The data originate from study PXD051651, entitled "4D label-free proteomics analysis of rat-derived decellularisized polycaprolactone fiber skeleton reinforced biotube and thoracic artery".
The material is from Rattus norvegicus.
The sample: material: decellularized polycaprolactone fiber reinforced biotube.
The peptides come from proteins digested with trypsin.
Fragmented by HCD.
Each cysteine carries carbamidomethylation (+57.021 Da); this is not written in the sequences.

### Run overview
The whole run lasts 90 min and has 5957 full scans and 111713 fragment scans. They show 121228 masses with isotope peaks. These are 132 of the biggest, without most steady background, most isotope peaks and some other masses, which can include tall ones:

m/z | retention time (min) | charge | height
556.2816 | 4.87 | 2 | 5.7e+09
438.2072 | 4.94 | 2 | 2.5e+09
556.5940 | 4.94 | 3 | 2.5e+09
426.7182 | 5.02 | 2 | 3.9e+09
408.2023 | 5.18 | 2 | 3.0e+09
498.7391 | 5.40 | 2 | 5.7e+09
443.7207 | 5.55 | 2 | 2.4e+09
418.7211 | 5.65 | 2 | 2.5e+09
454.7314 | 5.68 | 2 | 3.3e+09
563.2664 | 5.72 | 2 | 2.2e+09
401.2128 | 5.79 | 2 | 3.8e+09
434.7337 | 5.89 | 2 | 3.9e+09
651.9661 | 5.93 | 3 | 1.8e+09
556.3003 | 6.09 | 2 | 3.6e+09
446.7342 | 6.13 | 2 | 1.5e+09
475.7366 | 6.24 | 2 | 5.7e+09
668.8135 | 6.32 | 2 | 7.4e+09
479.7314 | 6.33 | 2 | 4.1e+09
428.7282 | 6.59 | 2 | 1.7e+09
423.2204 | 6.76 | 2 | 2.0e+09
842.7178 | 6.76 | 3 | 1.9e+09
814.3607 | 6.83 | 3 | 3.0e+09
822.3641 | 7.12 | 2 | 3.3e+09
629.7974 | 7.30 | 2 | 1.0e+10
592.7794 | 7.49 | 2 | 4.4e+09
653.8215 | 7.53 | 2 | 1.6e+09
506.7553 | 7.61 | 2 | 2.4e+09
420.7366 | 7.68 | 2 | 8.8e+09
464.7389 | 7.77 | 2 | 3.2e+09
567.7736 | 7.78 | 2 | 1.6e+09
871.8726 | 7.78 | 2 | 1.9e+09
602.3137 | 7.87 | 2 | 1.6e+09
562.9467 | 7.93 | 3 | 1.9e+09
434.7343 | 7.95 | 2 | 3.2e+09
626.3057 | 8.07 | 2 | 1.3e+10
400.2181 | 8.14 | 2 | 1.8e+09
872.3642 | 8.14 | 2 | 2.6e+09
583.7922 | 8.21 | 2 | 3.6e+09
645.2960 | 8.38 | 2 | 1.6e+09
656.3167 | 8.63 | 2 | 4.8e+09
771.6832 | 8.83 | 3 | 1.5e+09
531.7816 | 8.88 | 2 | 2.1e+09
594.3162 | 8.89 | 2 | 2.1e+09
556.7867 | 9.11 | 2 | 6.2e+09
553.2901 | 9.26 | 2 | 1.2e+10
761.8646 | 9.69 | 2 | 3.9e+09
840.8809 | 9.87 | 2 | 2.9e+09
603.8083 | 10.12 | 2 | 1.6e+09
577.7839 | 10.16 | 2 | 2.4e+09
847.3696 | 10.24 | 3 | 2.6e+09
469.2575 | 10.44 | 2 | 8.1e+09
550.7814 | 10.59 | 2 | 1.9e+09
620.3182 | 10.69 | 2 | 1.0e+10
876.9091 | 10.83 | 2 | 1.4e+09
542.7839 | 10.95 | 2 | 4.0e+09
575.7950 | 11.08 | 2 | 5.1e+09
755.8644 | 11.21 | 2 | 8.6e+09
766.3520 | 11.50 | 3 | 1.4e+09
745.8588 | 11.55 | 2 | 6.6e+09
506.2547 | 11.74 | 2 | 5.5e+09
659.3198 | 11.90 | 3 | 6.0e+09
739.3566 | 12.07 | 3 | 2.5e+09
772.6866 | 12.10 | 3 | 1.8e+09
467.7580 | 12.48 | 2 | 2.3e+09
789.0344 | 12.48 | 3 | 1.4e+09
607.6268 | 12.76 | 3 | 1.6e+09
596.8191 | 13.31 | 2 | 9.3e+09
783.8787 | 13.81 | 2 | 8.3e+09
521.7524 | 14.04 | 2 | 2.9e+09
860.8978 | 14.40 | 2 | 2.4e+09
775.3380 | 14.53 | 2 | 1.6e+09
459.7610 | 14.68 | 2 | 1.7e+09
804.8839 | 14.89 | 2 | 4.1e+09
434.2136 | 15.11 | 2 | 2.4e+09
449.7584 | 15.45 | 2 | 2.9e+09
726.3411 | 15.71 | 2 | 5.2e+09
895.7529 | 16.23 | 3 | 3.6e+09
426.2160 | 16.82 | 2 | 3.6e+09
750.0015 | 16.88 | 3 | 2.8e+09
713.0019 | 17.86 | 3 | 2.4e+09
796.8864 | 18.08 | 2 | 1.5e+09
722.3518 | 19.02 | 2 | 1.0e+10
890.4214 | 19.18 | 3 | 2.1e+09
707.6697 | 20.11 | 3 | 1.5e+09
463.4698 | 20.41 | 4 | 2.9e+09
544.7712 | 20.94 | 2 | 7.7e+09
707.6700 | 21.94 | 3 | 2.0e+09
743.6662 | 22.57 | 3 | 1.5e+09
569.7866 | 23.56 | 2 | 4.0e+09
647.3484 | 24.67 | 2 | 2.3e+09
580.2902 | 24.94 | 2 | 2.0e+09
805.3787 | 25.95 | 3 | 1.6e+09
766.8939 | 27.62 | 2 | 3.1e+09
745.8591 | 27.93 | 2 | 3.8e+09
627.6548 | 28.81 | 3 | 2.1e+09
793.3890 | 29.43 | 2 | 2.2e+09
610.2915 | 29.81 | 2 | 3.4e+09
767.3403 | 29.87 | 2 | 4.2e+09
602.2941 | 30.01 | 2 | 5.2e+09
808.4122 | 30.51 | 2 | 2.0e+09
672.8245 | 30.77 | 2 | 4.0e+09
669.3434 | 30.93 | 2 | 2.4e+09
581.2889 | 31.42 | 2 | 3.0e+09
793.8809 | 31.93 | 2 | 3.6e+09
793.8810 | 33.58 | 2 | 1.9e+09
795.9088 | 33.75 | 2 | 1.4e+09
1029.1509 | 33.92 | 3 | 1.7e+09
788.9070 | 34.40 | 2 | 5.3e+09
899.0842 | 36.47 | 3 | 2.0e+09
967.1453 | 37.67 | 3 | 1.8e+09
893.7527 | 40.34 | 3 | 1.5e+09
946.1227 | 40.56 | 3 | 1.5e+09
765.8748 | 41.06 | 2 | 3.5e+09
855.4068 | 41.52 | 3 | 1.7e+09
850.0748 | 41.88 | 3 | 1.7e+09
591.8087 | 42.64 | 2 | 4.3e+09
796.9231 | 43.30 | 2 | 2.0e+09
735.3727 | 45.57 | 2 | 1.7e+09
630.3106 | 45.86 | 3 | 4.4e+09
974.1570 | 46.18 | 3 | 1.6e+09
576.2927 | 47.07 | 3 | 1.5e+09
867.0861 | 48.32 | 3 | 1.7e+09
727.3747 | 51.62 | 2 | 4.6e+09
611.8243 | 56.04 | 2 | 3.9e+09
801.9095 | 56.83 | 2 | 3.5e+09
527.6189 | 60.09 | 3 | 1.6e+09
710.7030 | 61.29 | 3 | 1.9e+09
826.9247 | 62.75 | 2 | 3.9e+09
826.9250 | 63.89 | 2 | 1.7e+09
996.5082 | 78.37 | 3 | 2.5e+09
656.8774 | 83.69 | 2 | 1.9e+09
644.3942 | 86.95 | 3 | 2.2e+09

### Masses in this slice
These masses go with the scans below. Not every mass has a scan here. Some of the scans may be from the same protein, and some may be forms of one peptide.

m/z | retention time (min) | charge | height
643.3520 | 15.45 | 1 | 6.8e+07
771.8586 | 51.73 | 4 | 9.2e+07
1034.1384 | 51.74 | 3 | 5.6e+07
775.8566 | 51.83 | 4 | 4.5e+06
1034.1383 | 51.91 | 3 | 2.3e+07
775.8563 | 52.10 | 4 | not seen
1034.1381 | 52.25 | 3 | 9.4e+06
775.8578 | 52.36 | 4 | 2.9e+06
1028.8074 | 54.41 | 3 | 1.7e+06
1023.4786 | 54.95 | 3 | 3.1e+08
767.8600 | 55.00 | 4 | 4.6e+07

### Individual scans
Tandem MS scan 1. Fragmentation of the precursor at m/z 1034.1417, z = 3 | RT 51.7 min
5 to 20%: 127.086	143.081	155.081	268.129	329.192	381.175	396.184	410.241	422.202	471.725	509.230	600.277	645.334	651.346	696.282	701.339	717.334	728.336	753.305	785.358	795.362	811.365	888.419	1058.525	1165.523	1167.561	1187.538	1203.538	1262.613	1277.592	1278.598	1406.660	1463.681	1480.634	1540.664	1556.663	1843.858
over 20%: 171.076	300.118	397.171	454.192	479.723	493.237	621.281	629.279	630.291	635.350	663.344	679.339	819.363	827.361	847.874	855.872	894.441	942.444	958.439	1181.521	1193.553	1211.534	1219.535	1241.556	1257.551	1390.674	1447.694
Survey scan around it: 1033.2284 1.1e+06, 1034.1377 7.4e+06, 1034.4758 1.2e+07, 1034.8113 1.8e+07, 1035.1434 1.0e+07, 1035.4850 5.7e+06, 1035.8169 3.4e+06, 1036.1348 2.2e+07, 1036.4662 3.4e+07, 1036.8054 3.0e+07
Annotated peaks:
mz,ion
329.19,y3 +GPR
717.33,y7
958.44,y10 +P(ox)GA
479.72,y10++
1257.55,y13 +P(ox)GE
629.28,y13++
1556.66,y16 +P(ox)GE
827.36,y17++ +P
855.87,y18++ +G
1219.54,y25++
663.34,b8
1058.53,b12
1262.61,b14 +GF
1390.67,b15 +Q
1447.69,b16 +G
1843.86,b20
894.44,y10-CH4SO
1193.55,y13-CH4SO
795.36,y17-CH4SO++
1187.54,y25-CH4SO++
645.33,b8-H2O
635.35,a8
127.09,internal-GP-CO
143.08,internal-P(ox)G-CO
155.08,internal-GP
171.08,internal-P(ox)G
268.13,internal-P(ox)GP
300.12,internal-P(ox)GE
396.18,internal-P(ox)GPQ
397.17,internal-PP(ox)GE
422.20,internal-P(ox)GPPG
493.24,internal-P(ox)GPPGA
600.28,internal-P(ox)GPQGF
Potential peptides:
- GLP(ox)GPPGAP(ox)GPQGFQGPP(ox)GEP(ox)GEP(ox)GASGPM(ox)GPR	0.35

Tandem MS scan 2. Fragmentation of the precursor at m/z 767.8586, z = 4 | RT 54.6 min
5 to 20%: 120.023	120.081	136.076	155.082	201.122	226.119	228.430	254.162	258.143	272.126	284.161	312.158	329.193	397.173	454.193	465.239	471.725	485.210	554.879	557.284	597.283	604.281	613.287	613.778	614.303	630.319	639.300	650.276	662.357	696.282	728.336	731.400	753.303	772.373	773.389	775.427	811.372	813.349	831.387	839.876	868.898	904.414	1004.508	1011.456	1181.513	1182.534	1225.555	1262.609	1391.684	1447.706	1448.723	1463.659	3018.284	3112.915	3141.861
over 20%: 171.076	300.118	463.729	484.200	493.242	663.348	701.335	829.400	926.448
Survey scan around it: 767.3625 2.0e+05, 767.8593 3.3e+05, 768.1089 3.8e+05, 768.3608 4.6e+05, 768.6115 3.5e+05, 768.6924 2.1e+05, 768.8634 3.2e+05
Annotated peaks:
mz,ion
329.19,y3 +GPR
557.28,y5 +PM
614.30,y6 +G
701.34,y7 +S
772.37,y8 +A
829.40,y9 +G
926.45,y10 +P
463.73,y10++
1225.56,y13 +P(ox)GE
613.29,y13++
811.37,y17++
839.88,y18++ +G
284.16,b3 +GLP(ox)
663.35,b8
1262.61,b14
1447.71,b16 +QG
254.16,y2-H2O
597.28,y6-NH3
604.28,y13-H2O++
155.08,internal-GP
171.08,internal-P(ox)G
226.12,internal-PQ
300.12,internal-P(ox)GE
397.17,internal-PP(ox)GE
454.19,internal-P(ox)GEPG
493.24,internal-P(ox)GPPGA
120.08,Imm-F
Potential peptides:
- GLP(ox)GPPGAP(ox)GPQGFQGPP(ox)GEP(ox)GEPGASGPMGPR	0.35

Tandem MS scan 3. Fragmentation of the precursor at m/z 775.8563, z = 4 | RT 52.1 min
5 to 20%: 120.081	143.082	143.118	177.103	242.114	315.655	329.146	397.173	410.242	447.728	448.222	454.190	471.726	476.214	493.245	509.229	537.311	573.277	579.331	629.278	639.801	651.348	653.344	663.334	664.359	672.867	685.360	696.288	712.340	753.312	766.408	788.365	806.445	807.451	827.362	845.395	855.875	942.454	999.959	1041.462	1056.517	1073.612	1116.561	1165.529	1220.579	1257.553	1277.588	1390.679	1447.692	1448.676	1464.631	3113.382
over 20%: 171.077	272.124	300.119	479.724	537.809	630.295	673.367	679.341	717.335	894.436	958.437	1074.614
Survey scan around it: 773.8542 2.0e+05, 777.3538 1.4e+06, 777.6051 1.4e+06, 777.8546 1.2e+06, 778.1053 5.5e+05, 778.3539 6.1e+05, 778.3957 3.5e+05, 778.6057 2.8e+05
Annotated peaks:
mz,ion
573.28,y5
630.30,y6 +G
315.66,y6++
717.34,y7 +S
788.37,y8 +A
845.40,y9 +G
958.44,y10 +P(ox)
479.72,y10++
1257.55,y13 +P(ox)GE
629.28,y13++
827.36,y17++
855.88,y18++ +G
679.34,b8
1390.68,b15
1447.69,b16 +G
143.12,a2
651.35,a8
242.11,internal-P(ox)GA
300.12,internal-P(ox)GE
329.15,internal-P(ox)GAS
397.17,internal-PP(ox)GE
120.08,Imm-F
Potential peptides:
- GLP(ox)GP(ox)PGAPGPQGFQGPP(ox)GEP(ox)GEP(ox)GASGP(ox)MGPR	0.15
- GLP(ox)GPP(ox)GAPGPQGFQGP(ox)PGEP(ox)GEP(ox)GASGP(ox)MGPR	0.15
The fragments leave the site open.

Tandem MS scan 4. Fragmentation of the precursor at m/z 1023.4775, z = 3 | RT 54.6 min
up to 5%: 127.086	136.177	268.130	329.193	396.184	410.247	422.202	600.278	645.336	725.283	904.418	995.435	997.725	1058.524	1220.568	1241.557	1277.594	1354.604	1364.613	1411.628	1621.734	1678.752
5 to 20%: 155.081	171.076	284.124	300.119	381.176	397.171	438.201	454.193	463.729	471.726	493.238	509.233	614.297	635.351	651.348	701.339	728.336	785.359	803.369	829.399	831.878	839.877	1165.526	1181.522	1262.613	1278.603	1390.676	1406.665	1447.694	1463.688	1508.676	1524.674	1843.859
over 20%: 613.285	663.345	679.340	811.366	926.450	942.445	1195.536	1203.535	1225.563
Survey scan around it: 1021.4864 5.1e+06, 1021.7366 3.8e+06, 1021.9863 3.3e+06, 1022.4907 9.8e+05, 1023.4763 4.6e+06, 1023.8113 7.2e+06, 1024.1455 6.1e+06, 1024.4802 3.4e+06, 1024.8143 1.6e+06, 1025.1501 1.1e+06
Annotated peaks:
mz,ion
329.19,y3 +GPR
701.34,y7
829.40,y9 +GA
926.45,y10 +P
463.73,y10++
1225.56,y13 +P(ox)GE
613.29,y13++
1354.60,y14 +E
1411.63,y15 +G
1524.67,y16 +P(ox)
1621.73,y17 +P
811.37,y17++
1678.75,y18 +G
839.88,y18++
1203.54,y25++
1364.61,y29++
663.35,b8
1058.52,b12
1262.61,b14 +GF
1390.68,b15 +Q
1447.69,b16 +G
1843.86,b20
645.34,b8-H2O
635.35,a8
127.09,internal-GP-CO
155.08,internal-GP
171.08,internal-P(ox)G
268.13,internal-P(ox)GP
284.12,internal-GEP
300.12,internal-P(ox)GE
396.18,internal-P(ox)GPQ
397.17,internal-PP(ox)GE
422.20,internal-P(ox)GPPG
454.19,internal-P(ox)GEPG
493.24,internal-P(ox)GPPGA
600.28,internal-P(ox)GPQGF
Potential peptides:
- GLP(ox)GPPGAP(ox)GPQGFQGPP(ox)GEP(ox)GEPGASGPMGPR	0.15
- GLP(ox)GPPGAP(ox)GPQGFQGPP(ox)GEPGEP(ox)GASGPMGPR	0.10
- GLPGPP(ox)GAP(ox)GPQGFQGPP(ox)GEP(ox)GEPGASGPMGPR	0.10
The fragments leave the site open.

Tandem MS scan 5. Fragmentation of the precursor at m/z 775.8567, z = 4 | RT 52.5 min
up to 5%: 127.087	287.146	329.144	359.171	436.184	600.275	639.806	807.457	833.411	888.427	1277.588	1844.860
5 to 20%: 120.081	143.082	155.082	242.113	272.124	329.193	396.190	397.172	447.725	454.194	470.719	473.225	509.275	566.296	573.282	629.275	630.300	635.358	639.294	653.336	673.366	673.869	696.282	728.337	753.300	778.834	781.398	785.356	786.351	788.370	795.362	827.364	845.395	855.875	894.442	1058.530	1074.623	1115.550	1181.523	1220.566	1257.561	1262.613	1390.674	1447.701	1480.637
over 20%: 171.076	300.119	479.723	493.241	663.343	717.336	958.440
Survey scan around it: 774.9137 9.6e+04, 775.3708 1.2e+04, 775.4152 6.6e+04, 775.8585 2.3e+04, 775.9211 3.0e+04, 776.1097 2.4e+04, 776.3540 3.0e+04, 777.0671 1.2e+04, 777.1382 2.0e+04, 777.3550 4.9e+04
Annotated peaks:
mz,ion
329.19,y3 +GPR
573.28,y5 +P(ox)M
287.15,y5++
630.30,y6 +G
717.34,y7 +S
359.17,y7++
788.37,y8 +A
845.40,y9 +G
958.44,y10 +P(ox)
479.72,y10++
1257.56,y13 +P(ox)GE
629.28,y13++
778.83,y16++ +P(ox)GE
827.36,y17++ +P
855.88,y18++ +G
663.34,b8
833.41,b10 +P(ox)G
1058.53,b12 +PQ
1115.55,b13 +G
1262.61,b14 +F
1390.67,b15 +Q
1447.70,b16 +G
470.72,y10-H2O++
127.09,internal-PG-CO
143.08,internal-P(ox)G-CO
155.08,internal-PG
171.08,internal-P(ox)G
242.11,internal-P(ox)GA
300.12,internal-P(ox)GE
329.14,internal-P(ox)GAS
396.19,internal-P(ox)GPQ
397.17,internal-PP(ox)GE
493.24,internal-PGPP(ox)GA
600.28,internal-P(ox)GPQGF
120.08,Imm-F
Potential peptides:
- GLPGPP(ox)GAP(ox)GPQGFQGPP(ox)GEP(ox)GEP(ox)GASGP(ox)MGPR	0.35
- GLP(ox)GPPGAP(ox)GPQGFQGPP(ox)GEP(ox)GEP(ox)GASGP(ox)MGPR	0.35
The fragments leave the site open.

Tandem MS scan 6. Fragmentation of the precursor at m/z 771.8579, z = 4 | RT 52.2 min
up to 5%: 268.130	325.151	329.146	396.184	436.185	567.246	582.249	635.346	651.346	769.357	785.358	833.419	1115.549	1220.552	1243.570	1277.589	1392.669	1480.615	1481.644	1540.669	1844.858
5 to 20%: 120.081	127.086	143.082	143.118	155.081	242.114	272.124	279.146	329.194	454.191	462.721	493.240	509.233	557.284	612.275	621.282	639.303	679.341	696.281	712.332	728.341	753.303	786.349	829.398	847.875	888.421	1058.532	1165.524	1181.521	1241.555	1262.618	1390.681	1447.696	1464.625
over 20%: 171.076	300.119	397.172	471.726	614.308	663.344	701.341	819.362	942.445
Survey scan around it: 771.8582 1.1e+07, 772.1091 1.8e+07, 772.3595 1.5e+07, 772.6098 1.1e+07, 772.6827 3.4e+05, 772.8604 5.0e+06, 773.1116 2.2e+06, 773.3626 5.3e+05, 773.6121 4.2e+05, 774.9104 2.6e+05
Annotated peaks:
mz,ion
329.19,y3 +GPR
557.28,y5 +PM
279.15,y5++
614.31,y6 +G
701.34,y7 +S
829.40,y9 +GA
942.45,y10 +P(ox)
471.73,y10++
1241.56,y13 +P(ox)GE
621.28,y13++
1540.67,y16 +P(ox)GE
819.36,y17++ +P
847.88,y18++ +G
679.34,b8
833.42,b10 +PG
1058.53,b12 +PQ
1115.55,b13 +G
1262.62,b14 +F
1390.68,b15 +Q
1447.70,b16 +G
462.72,y10-H2O++
612.28,y13-H2O++
143.12,a2
651.35,a8
127.09,internal-GP-CO
143.08,internal-P(ox)G-CO
155.08,internal-GP
171.08,internal-P(ox)G
242.11,internal-P(ox)GA
268.13,internal-P(ox)GP
300.12,internal-P(ox)GE
325.15,internal-GPP(ox)G
329.15,internal-P(ox)GAS
396.18,internal-QGPP(ox)
397.17,internal-PP(ox)GE
493.24,internal-PP(ox)GAPG
509.23,internal-P(ox)GPP(ox)GA
120.08,Imm-F
Potential peptides:
- GLP(ox)GPP(ox)GAPGPQGFQGPP(ox)GEP(ox)GEP(ox)GASGPMGPR	0.15
- GLP(ox)GPPGAP(ox)GPQGFQGPP(ox)GEP(ox)GEP(ox)GASGPMGPR	0.10
- GLPGPP(ox)GAP(ox)GPQGFQGPP(ox)GEP(ox)GEP(ox)GASGPMGPR	0.10
The fragments leave the site open.

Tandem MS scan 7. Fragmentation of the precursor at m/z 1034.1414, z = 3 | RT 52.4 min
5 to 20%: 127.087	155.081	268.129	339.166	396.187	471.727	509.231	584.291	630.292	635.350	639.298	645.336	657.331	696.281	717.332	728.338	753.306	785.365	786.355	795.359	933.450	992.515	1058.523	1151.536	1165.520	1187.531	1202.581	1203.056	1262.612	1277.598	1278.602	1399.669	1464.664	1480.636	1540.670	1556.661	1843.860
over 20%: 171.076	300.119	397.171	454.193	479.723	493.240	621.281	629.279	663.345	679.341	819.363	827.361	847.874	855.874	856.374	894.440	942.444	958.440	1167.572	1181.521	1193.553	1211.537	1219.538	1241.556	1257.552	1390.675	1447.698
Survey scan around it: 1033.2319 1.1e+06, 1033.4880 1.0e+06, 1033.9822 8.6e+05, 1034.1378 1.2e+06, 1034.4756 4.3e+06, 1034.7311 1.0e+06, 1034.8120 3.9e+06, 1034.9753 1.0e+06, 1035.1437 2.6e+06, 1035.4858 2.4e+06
Annotated peaks:
mz,ion
717.33,y7
958.44,y10 +P(ox)GA
479.72,y10++
1257.55,y13 +P(ox)GE
629.28,y13++
1556.66,y16 +P(ox)GE
827.36,y17++ +P
855.87,y18++ +G
1219.54,y25++
663.35,b8
1058.52,b12
1262.61,b14 +GF
1390.68,b15 +Q
1447.70,b16 +G
1843.86,b20
894.44,y10-CH4SO
1193.55,y13-CH4SO
795.36,y17-CH4SO++
1187.53,y25-CH4SO++
645.34,b8-H2O
635.35,a8
127.09,internal-GP-CO
155.08,internal-GP
171.08,internal-P(ox)G
268.13,internal-P(ox)GP
300.12,internal-P(ox)GE
339.17,internal-PGAP(ox)
396.19,internal-P(ox)GPQ
397.17,internal-PP(ox)GE
493.24,internal-P(ox)GPPGA
856.37,y18++ iso1
Potential peptides:
- GLP(ox)GPPGAP(ox)GPQGFQGPP(ox)GEP(ox)GEP(ox)GASGPM(ox)GPR	0.25

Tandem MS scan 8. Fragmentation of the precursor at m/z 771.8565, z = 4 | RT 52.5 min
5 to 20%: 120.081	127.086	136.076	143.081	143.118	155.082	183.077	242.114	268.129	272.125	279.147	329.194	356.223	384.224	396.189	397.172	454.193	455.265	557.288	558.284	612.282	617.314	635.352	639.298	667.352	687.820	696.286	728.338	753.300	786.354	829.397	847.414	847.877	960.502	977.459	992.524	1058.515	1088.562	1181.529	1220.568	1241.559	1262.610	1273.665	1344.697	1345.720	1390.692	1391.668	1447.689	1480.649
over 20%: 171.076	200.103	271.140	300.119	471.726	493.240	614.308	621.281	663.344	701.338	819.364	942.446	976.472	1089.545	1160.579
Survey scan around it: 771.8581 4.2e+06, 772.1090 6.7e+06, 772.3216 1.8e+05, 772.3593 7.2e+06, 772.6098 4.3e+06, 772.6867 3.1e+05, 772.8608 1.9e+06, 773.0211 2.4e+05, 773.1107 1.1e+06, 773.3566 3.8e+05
Annotated peaks:
mz,ion
329.19,y3 +GPR
557.29,y5 +PM
279.15,y5++
614.31,y6 +G
701.34,y7 +S
829.40,y9 +GA
942.45,y10 +P(ox)
471.73,y10++
1241.56,y13 +P(ox)GE
621.28,y13++
819.36,y17++
847.88,y18++ +G
663.34,b8
1058.52,b12
1262.61,b14 +GF
1390.69,b15 +Q
1447.69,b16 +G
612.28,y13-H2O++
143.12,a2
635.35,a8
127.09,internal-GP-CO
143.08,internal-P(ox)G-CO
155.08,internal-GP
171.08,internal-P(ox)G
242.11,internal-GAP(ox)
268.13,internal-P(ox)GP
300.12,internal-P(ox)GE
396.19,internal-P(ox)GPQ
397.17,internal-PP(ox)GE
493.24,internal-P(ox)GPPGA
120.08,Imm-F
Potential peptides:
- GLP(ox)GPPGAP(ox)GPQGFQGPP(ox)GEP(ox)GEP(ox)GASGPMGPR	0.20
- GLPGPP(ox)GAP(ox)GPQGFQGPP(ox)GEP(ox)GEP(ox)GASGPMGPR	0.20
The fragments leave the site open.

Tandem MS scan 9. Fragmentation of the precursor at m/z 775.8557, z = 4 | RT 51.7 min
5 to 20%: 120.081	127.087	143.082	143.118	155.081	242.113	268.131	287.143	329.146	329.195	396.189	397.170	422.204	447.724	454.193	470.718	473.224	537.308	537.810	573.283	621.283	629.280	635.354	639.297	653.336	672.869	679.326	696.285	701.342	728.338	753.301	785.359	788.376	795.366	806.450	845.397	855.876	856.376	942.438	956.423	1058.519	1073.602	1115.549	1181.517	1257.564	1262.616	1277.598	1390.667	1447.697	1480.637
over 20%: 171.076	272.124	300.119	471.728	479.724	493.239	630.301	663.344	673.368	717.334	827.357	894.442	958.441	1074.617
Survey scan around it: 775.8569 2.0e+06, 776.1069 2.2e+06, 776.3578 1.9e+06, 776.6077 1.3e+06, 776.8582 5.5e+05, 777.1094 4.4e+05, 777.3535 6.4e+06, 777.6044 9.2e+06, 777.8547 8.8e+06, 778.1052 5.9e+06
Annotated peaks:
mz,ion
329.20,y3 +GPR
573.28,y5 +P(ox)M
287.14,y5++
630.30,y6 +G
717.33,y7 +S
788.38,y8 +A
845.40,y9 +G
958.44,y10 +P(ox)
479.72,y10++
1257.56,y13 +P(ox)GE
629.28,y13++
827.36,y17++
855.88,y18++ +G
663.34,b8
1058.52,b12
1115.55,b13 +G
1262.62,b14 +F
1390.67,b15 +Q
1447.70,b16 +G
470.72,y10-H2O++
143.12,a2
635.35,a8
127.09,internal-GP-CO
143.08,internal-P(ox)G-CO
155.08,internal-GP
171.08,internal-P(ox)G
242.11,internal-GAP(ox)
268.13,internal-P(ox)GP
300.12,internal-P(ox)GE
329.15,internal-P(ox)GAS
396.19,internal-P(ox)GPQ
397.17,internal-PP(ox)GE
422.20,internal-P(ox)GPPG
493.24,internal-P(ox)GPPGA
120.08,Imm-F
856.38,y18++ iso1
Potential peptides:
- GLP(ox)GPPGAP(ox)GPQGFQGPP(ox)GEP(ox)GEP(ox)GASGP(ox)MGPR	0.30

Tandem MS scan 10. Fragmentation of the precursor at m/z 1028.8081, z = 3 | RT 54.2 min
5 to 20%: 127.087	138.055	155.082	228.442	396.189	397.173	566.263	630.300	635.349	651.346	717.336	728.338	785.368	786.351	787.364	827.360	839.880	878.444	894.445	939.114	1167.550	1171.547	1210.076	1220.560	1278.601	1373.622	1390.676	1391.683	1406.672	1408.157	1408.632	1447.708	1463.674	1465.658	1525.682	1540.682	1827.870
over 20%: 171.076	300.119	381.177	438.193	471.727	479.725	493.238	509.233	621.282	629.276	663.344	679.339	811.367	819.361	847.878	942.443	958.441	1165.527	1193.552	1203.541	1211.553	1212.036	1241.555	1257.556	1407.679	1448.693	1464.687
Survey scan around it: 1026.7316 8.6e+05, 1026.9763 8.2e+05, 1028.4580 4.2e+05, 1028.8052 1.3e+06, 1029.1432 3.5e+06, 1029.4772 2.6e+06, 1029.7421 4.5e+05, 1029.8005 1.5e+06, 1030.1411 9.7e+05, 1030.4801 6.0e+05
Annotated peaks:
mz,ion
630.30,y6
717.34,y7 +S
942.44,y10 +PGA
471.73,y10++
1241.56,y13 +P(ox)GE
621.28,y13++
1540.68,y16 +P(ox)GE
819.36,y17++ +P
847.88,y18++ +G
1203.54,y25++
679.34,b8
1390.68,b15
1447.71,b16 +G
878.44,y10-CH4SO
787.36,y17-CH4SO++
1171.55,y25-CH4SO++
651.35,a8
300.12,internal-P(ox)GE
381.18,internal-P(ox)GPP(ox)
396.19,internal-QGPP(ox)
397.17,internal-PP(ox)GE
493.24,internal-PP(ox)GAPG
509.23,internal-P(ox)GPP(ox)GA
1391.68,b15 iso1
Potential peptides:
- GLP(ox)GPP(ox)GAPGPQGFQGPP(ox)GEP(ox)GEPGASGPM(ox)GPR	0.25

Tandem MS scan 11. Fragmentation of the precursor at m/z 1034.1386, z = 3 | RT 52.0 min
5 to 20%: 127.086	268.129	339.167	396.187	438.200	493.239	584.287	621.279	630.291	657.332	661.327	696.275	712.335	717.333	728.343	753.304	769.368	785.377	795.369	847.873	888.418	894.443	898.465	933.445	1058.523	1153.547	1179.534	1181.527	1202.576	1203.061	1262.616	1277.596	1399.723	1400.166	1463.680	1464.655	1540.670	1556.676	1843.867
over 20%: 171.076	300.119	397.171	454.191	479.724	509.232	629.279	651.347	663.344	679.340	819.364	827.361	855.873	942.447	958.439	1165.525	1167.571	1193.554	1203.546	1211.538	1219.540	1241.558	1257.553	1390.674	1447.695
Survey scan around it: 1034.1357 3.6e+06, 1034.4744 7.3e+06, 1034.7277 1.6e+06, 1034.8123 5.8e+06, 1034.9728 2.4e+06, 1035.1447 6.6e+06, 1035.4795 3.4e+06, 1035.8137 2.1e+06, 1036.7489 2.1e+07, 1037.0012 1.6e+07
Annotated peaks:
mz,ion
717.33,y7
958.44,y10 +P(ox)GA
479.72,y10++
1257.55,y13 +P(ox)GE
629.28,y13++
1556.68,y16 +P(ox)GE
827.36,y17++ +P
855.87,y18++ +G
1211.54,y25++
679.34,b8
1058.52,b12
1262.62,b14 +GF
1390.67,b15 +Q
1447.70,b16 +G
1843.87,b20
661.33,b8-H2O
651.35,a8
171.08,internal-P(ox)G
268.13,internal-P(ox)GP
300.12,internal-P(ox)GE
339.17,internal-PP(ox)GA
396.19,internal-QGPP(ox)
397.17,internal-PP(ox)GE
438.20,internal-P(ox)GPP(ox)G
493.24,internal-PP(ox)GAPG
509.23,internal-P(ox)GPP(ox)GA
Potential peptides:
- GLP(ox)GPP(ox)GAPGPQGFQGPP(ox)GEP(ox)GEP(ox)GASGP(ox)MGPR	0.30
- GLP(ox)GP(ox)PGAPGPQGFQGPP(ox)GEP(ox)GEP(ox)GASGPM(ox)GPR	0.05
The fragments leave the site open.

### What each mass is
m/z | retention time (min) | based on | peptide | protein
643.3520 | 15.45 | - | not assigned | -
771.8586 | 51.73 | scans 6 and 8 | GLP(ox)GPPGAP(ox)GPQGFQGPP(ox)GEP(ox)GEP(ox)GASGPMGPR (only a guess) | Col1a1, if the peptide is right
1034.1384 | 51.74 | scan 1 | GLP(ox)GPPGAP(ox)GPQGFQGPP(ox)GEP(ox)GEP(ox)GASGPM(ox)GPR (only a guess) | Col1a1, if the peptide is right
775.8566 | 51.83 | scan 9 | GLP(ox)GPPGAP(ox)GPQGFQGPP(ox)GEP(ox)GEP(ox)GASGP(ox)MGPR (only a guess) | Col1a1, if the peptide is right
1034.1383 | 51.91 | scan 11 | GLP(ox)GPP(ox)GAPGPQGFQGPP(ox)GEP(ox)GEP(ox)GASGP(ox)MGPR (only a guess) | Col1a1, if the peptide is right
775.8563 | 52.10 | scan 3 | GLP(ox)GP(ox)PGAPGPQGFQGPP(ox)GEP(ox)GEP(ox)GASGP(ox)MGPR (only a guess) | Col1a1, if the peptide is right
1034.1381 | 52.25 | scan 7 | GLP(ox)GPPGAP(ox)GPQGFQGPP(ox)GEP(ox)GEP(ox)GASGPM(ox)GPR (only a guess) | Col1a1, if the peptide is right
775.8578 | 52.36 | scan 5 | GLPGPP(ox)GAP(ox)GPQGFQGPP(ox)GEP(ox)GEP(ox)GASGP(ox)MGPR (only a guess) | Col1a1, if the peptide is right
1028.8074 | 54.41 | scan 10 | GLP(ox)GPP(ox)GAPGPQGFQGPP(ox)GEP(ox)GEPGASGPM(ox)GPR (only a guess) | Col1a1, if the peptide is right
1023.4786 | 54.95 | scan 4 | GLP(ox)GPPGAP(ox)GPQGFQGPP(ox)GEP(ox)GEPGASGPMGPR (only a guess) | Col1a1, if the peptide is right
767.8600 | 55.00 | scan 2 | GLP(ox)GPPGAP(ox)GPQGFQGPP(ox)GEP(ox)GEPGASGPMGPR (only a guess) | Col1a1, if the peptide is right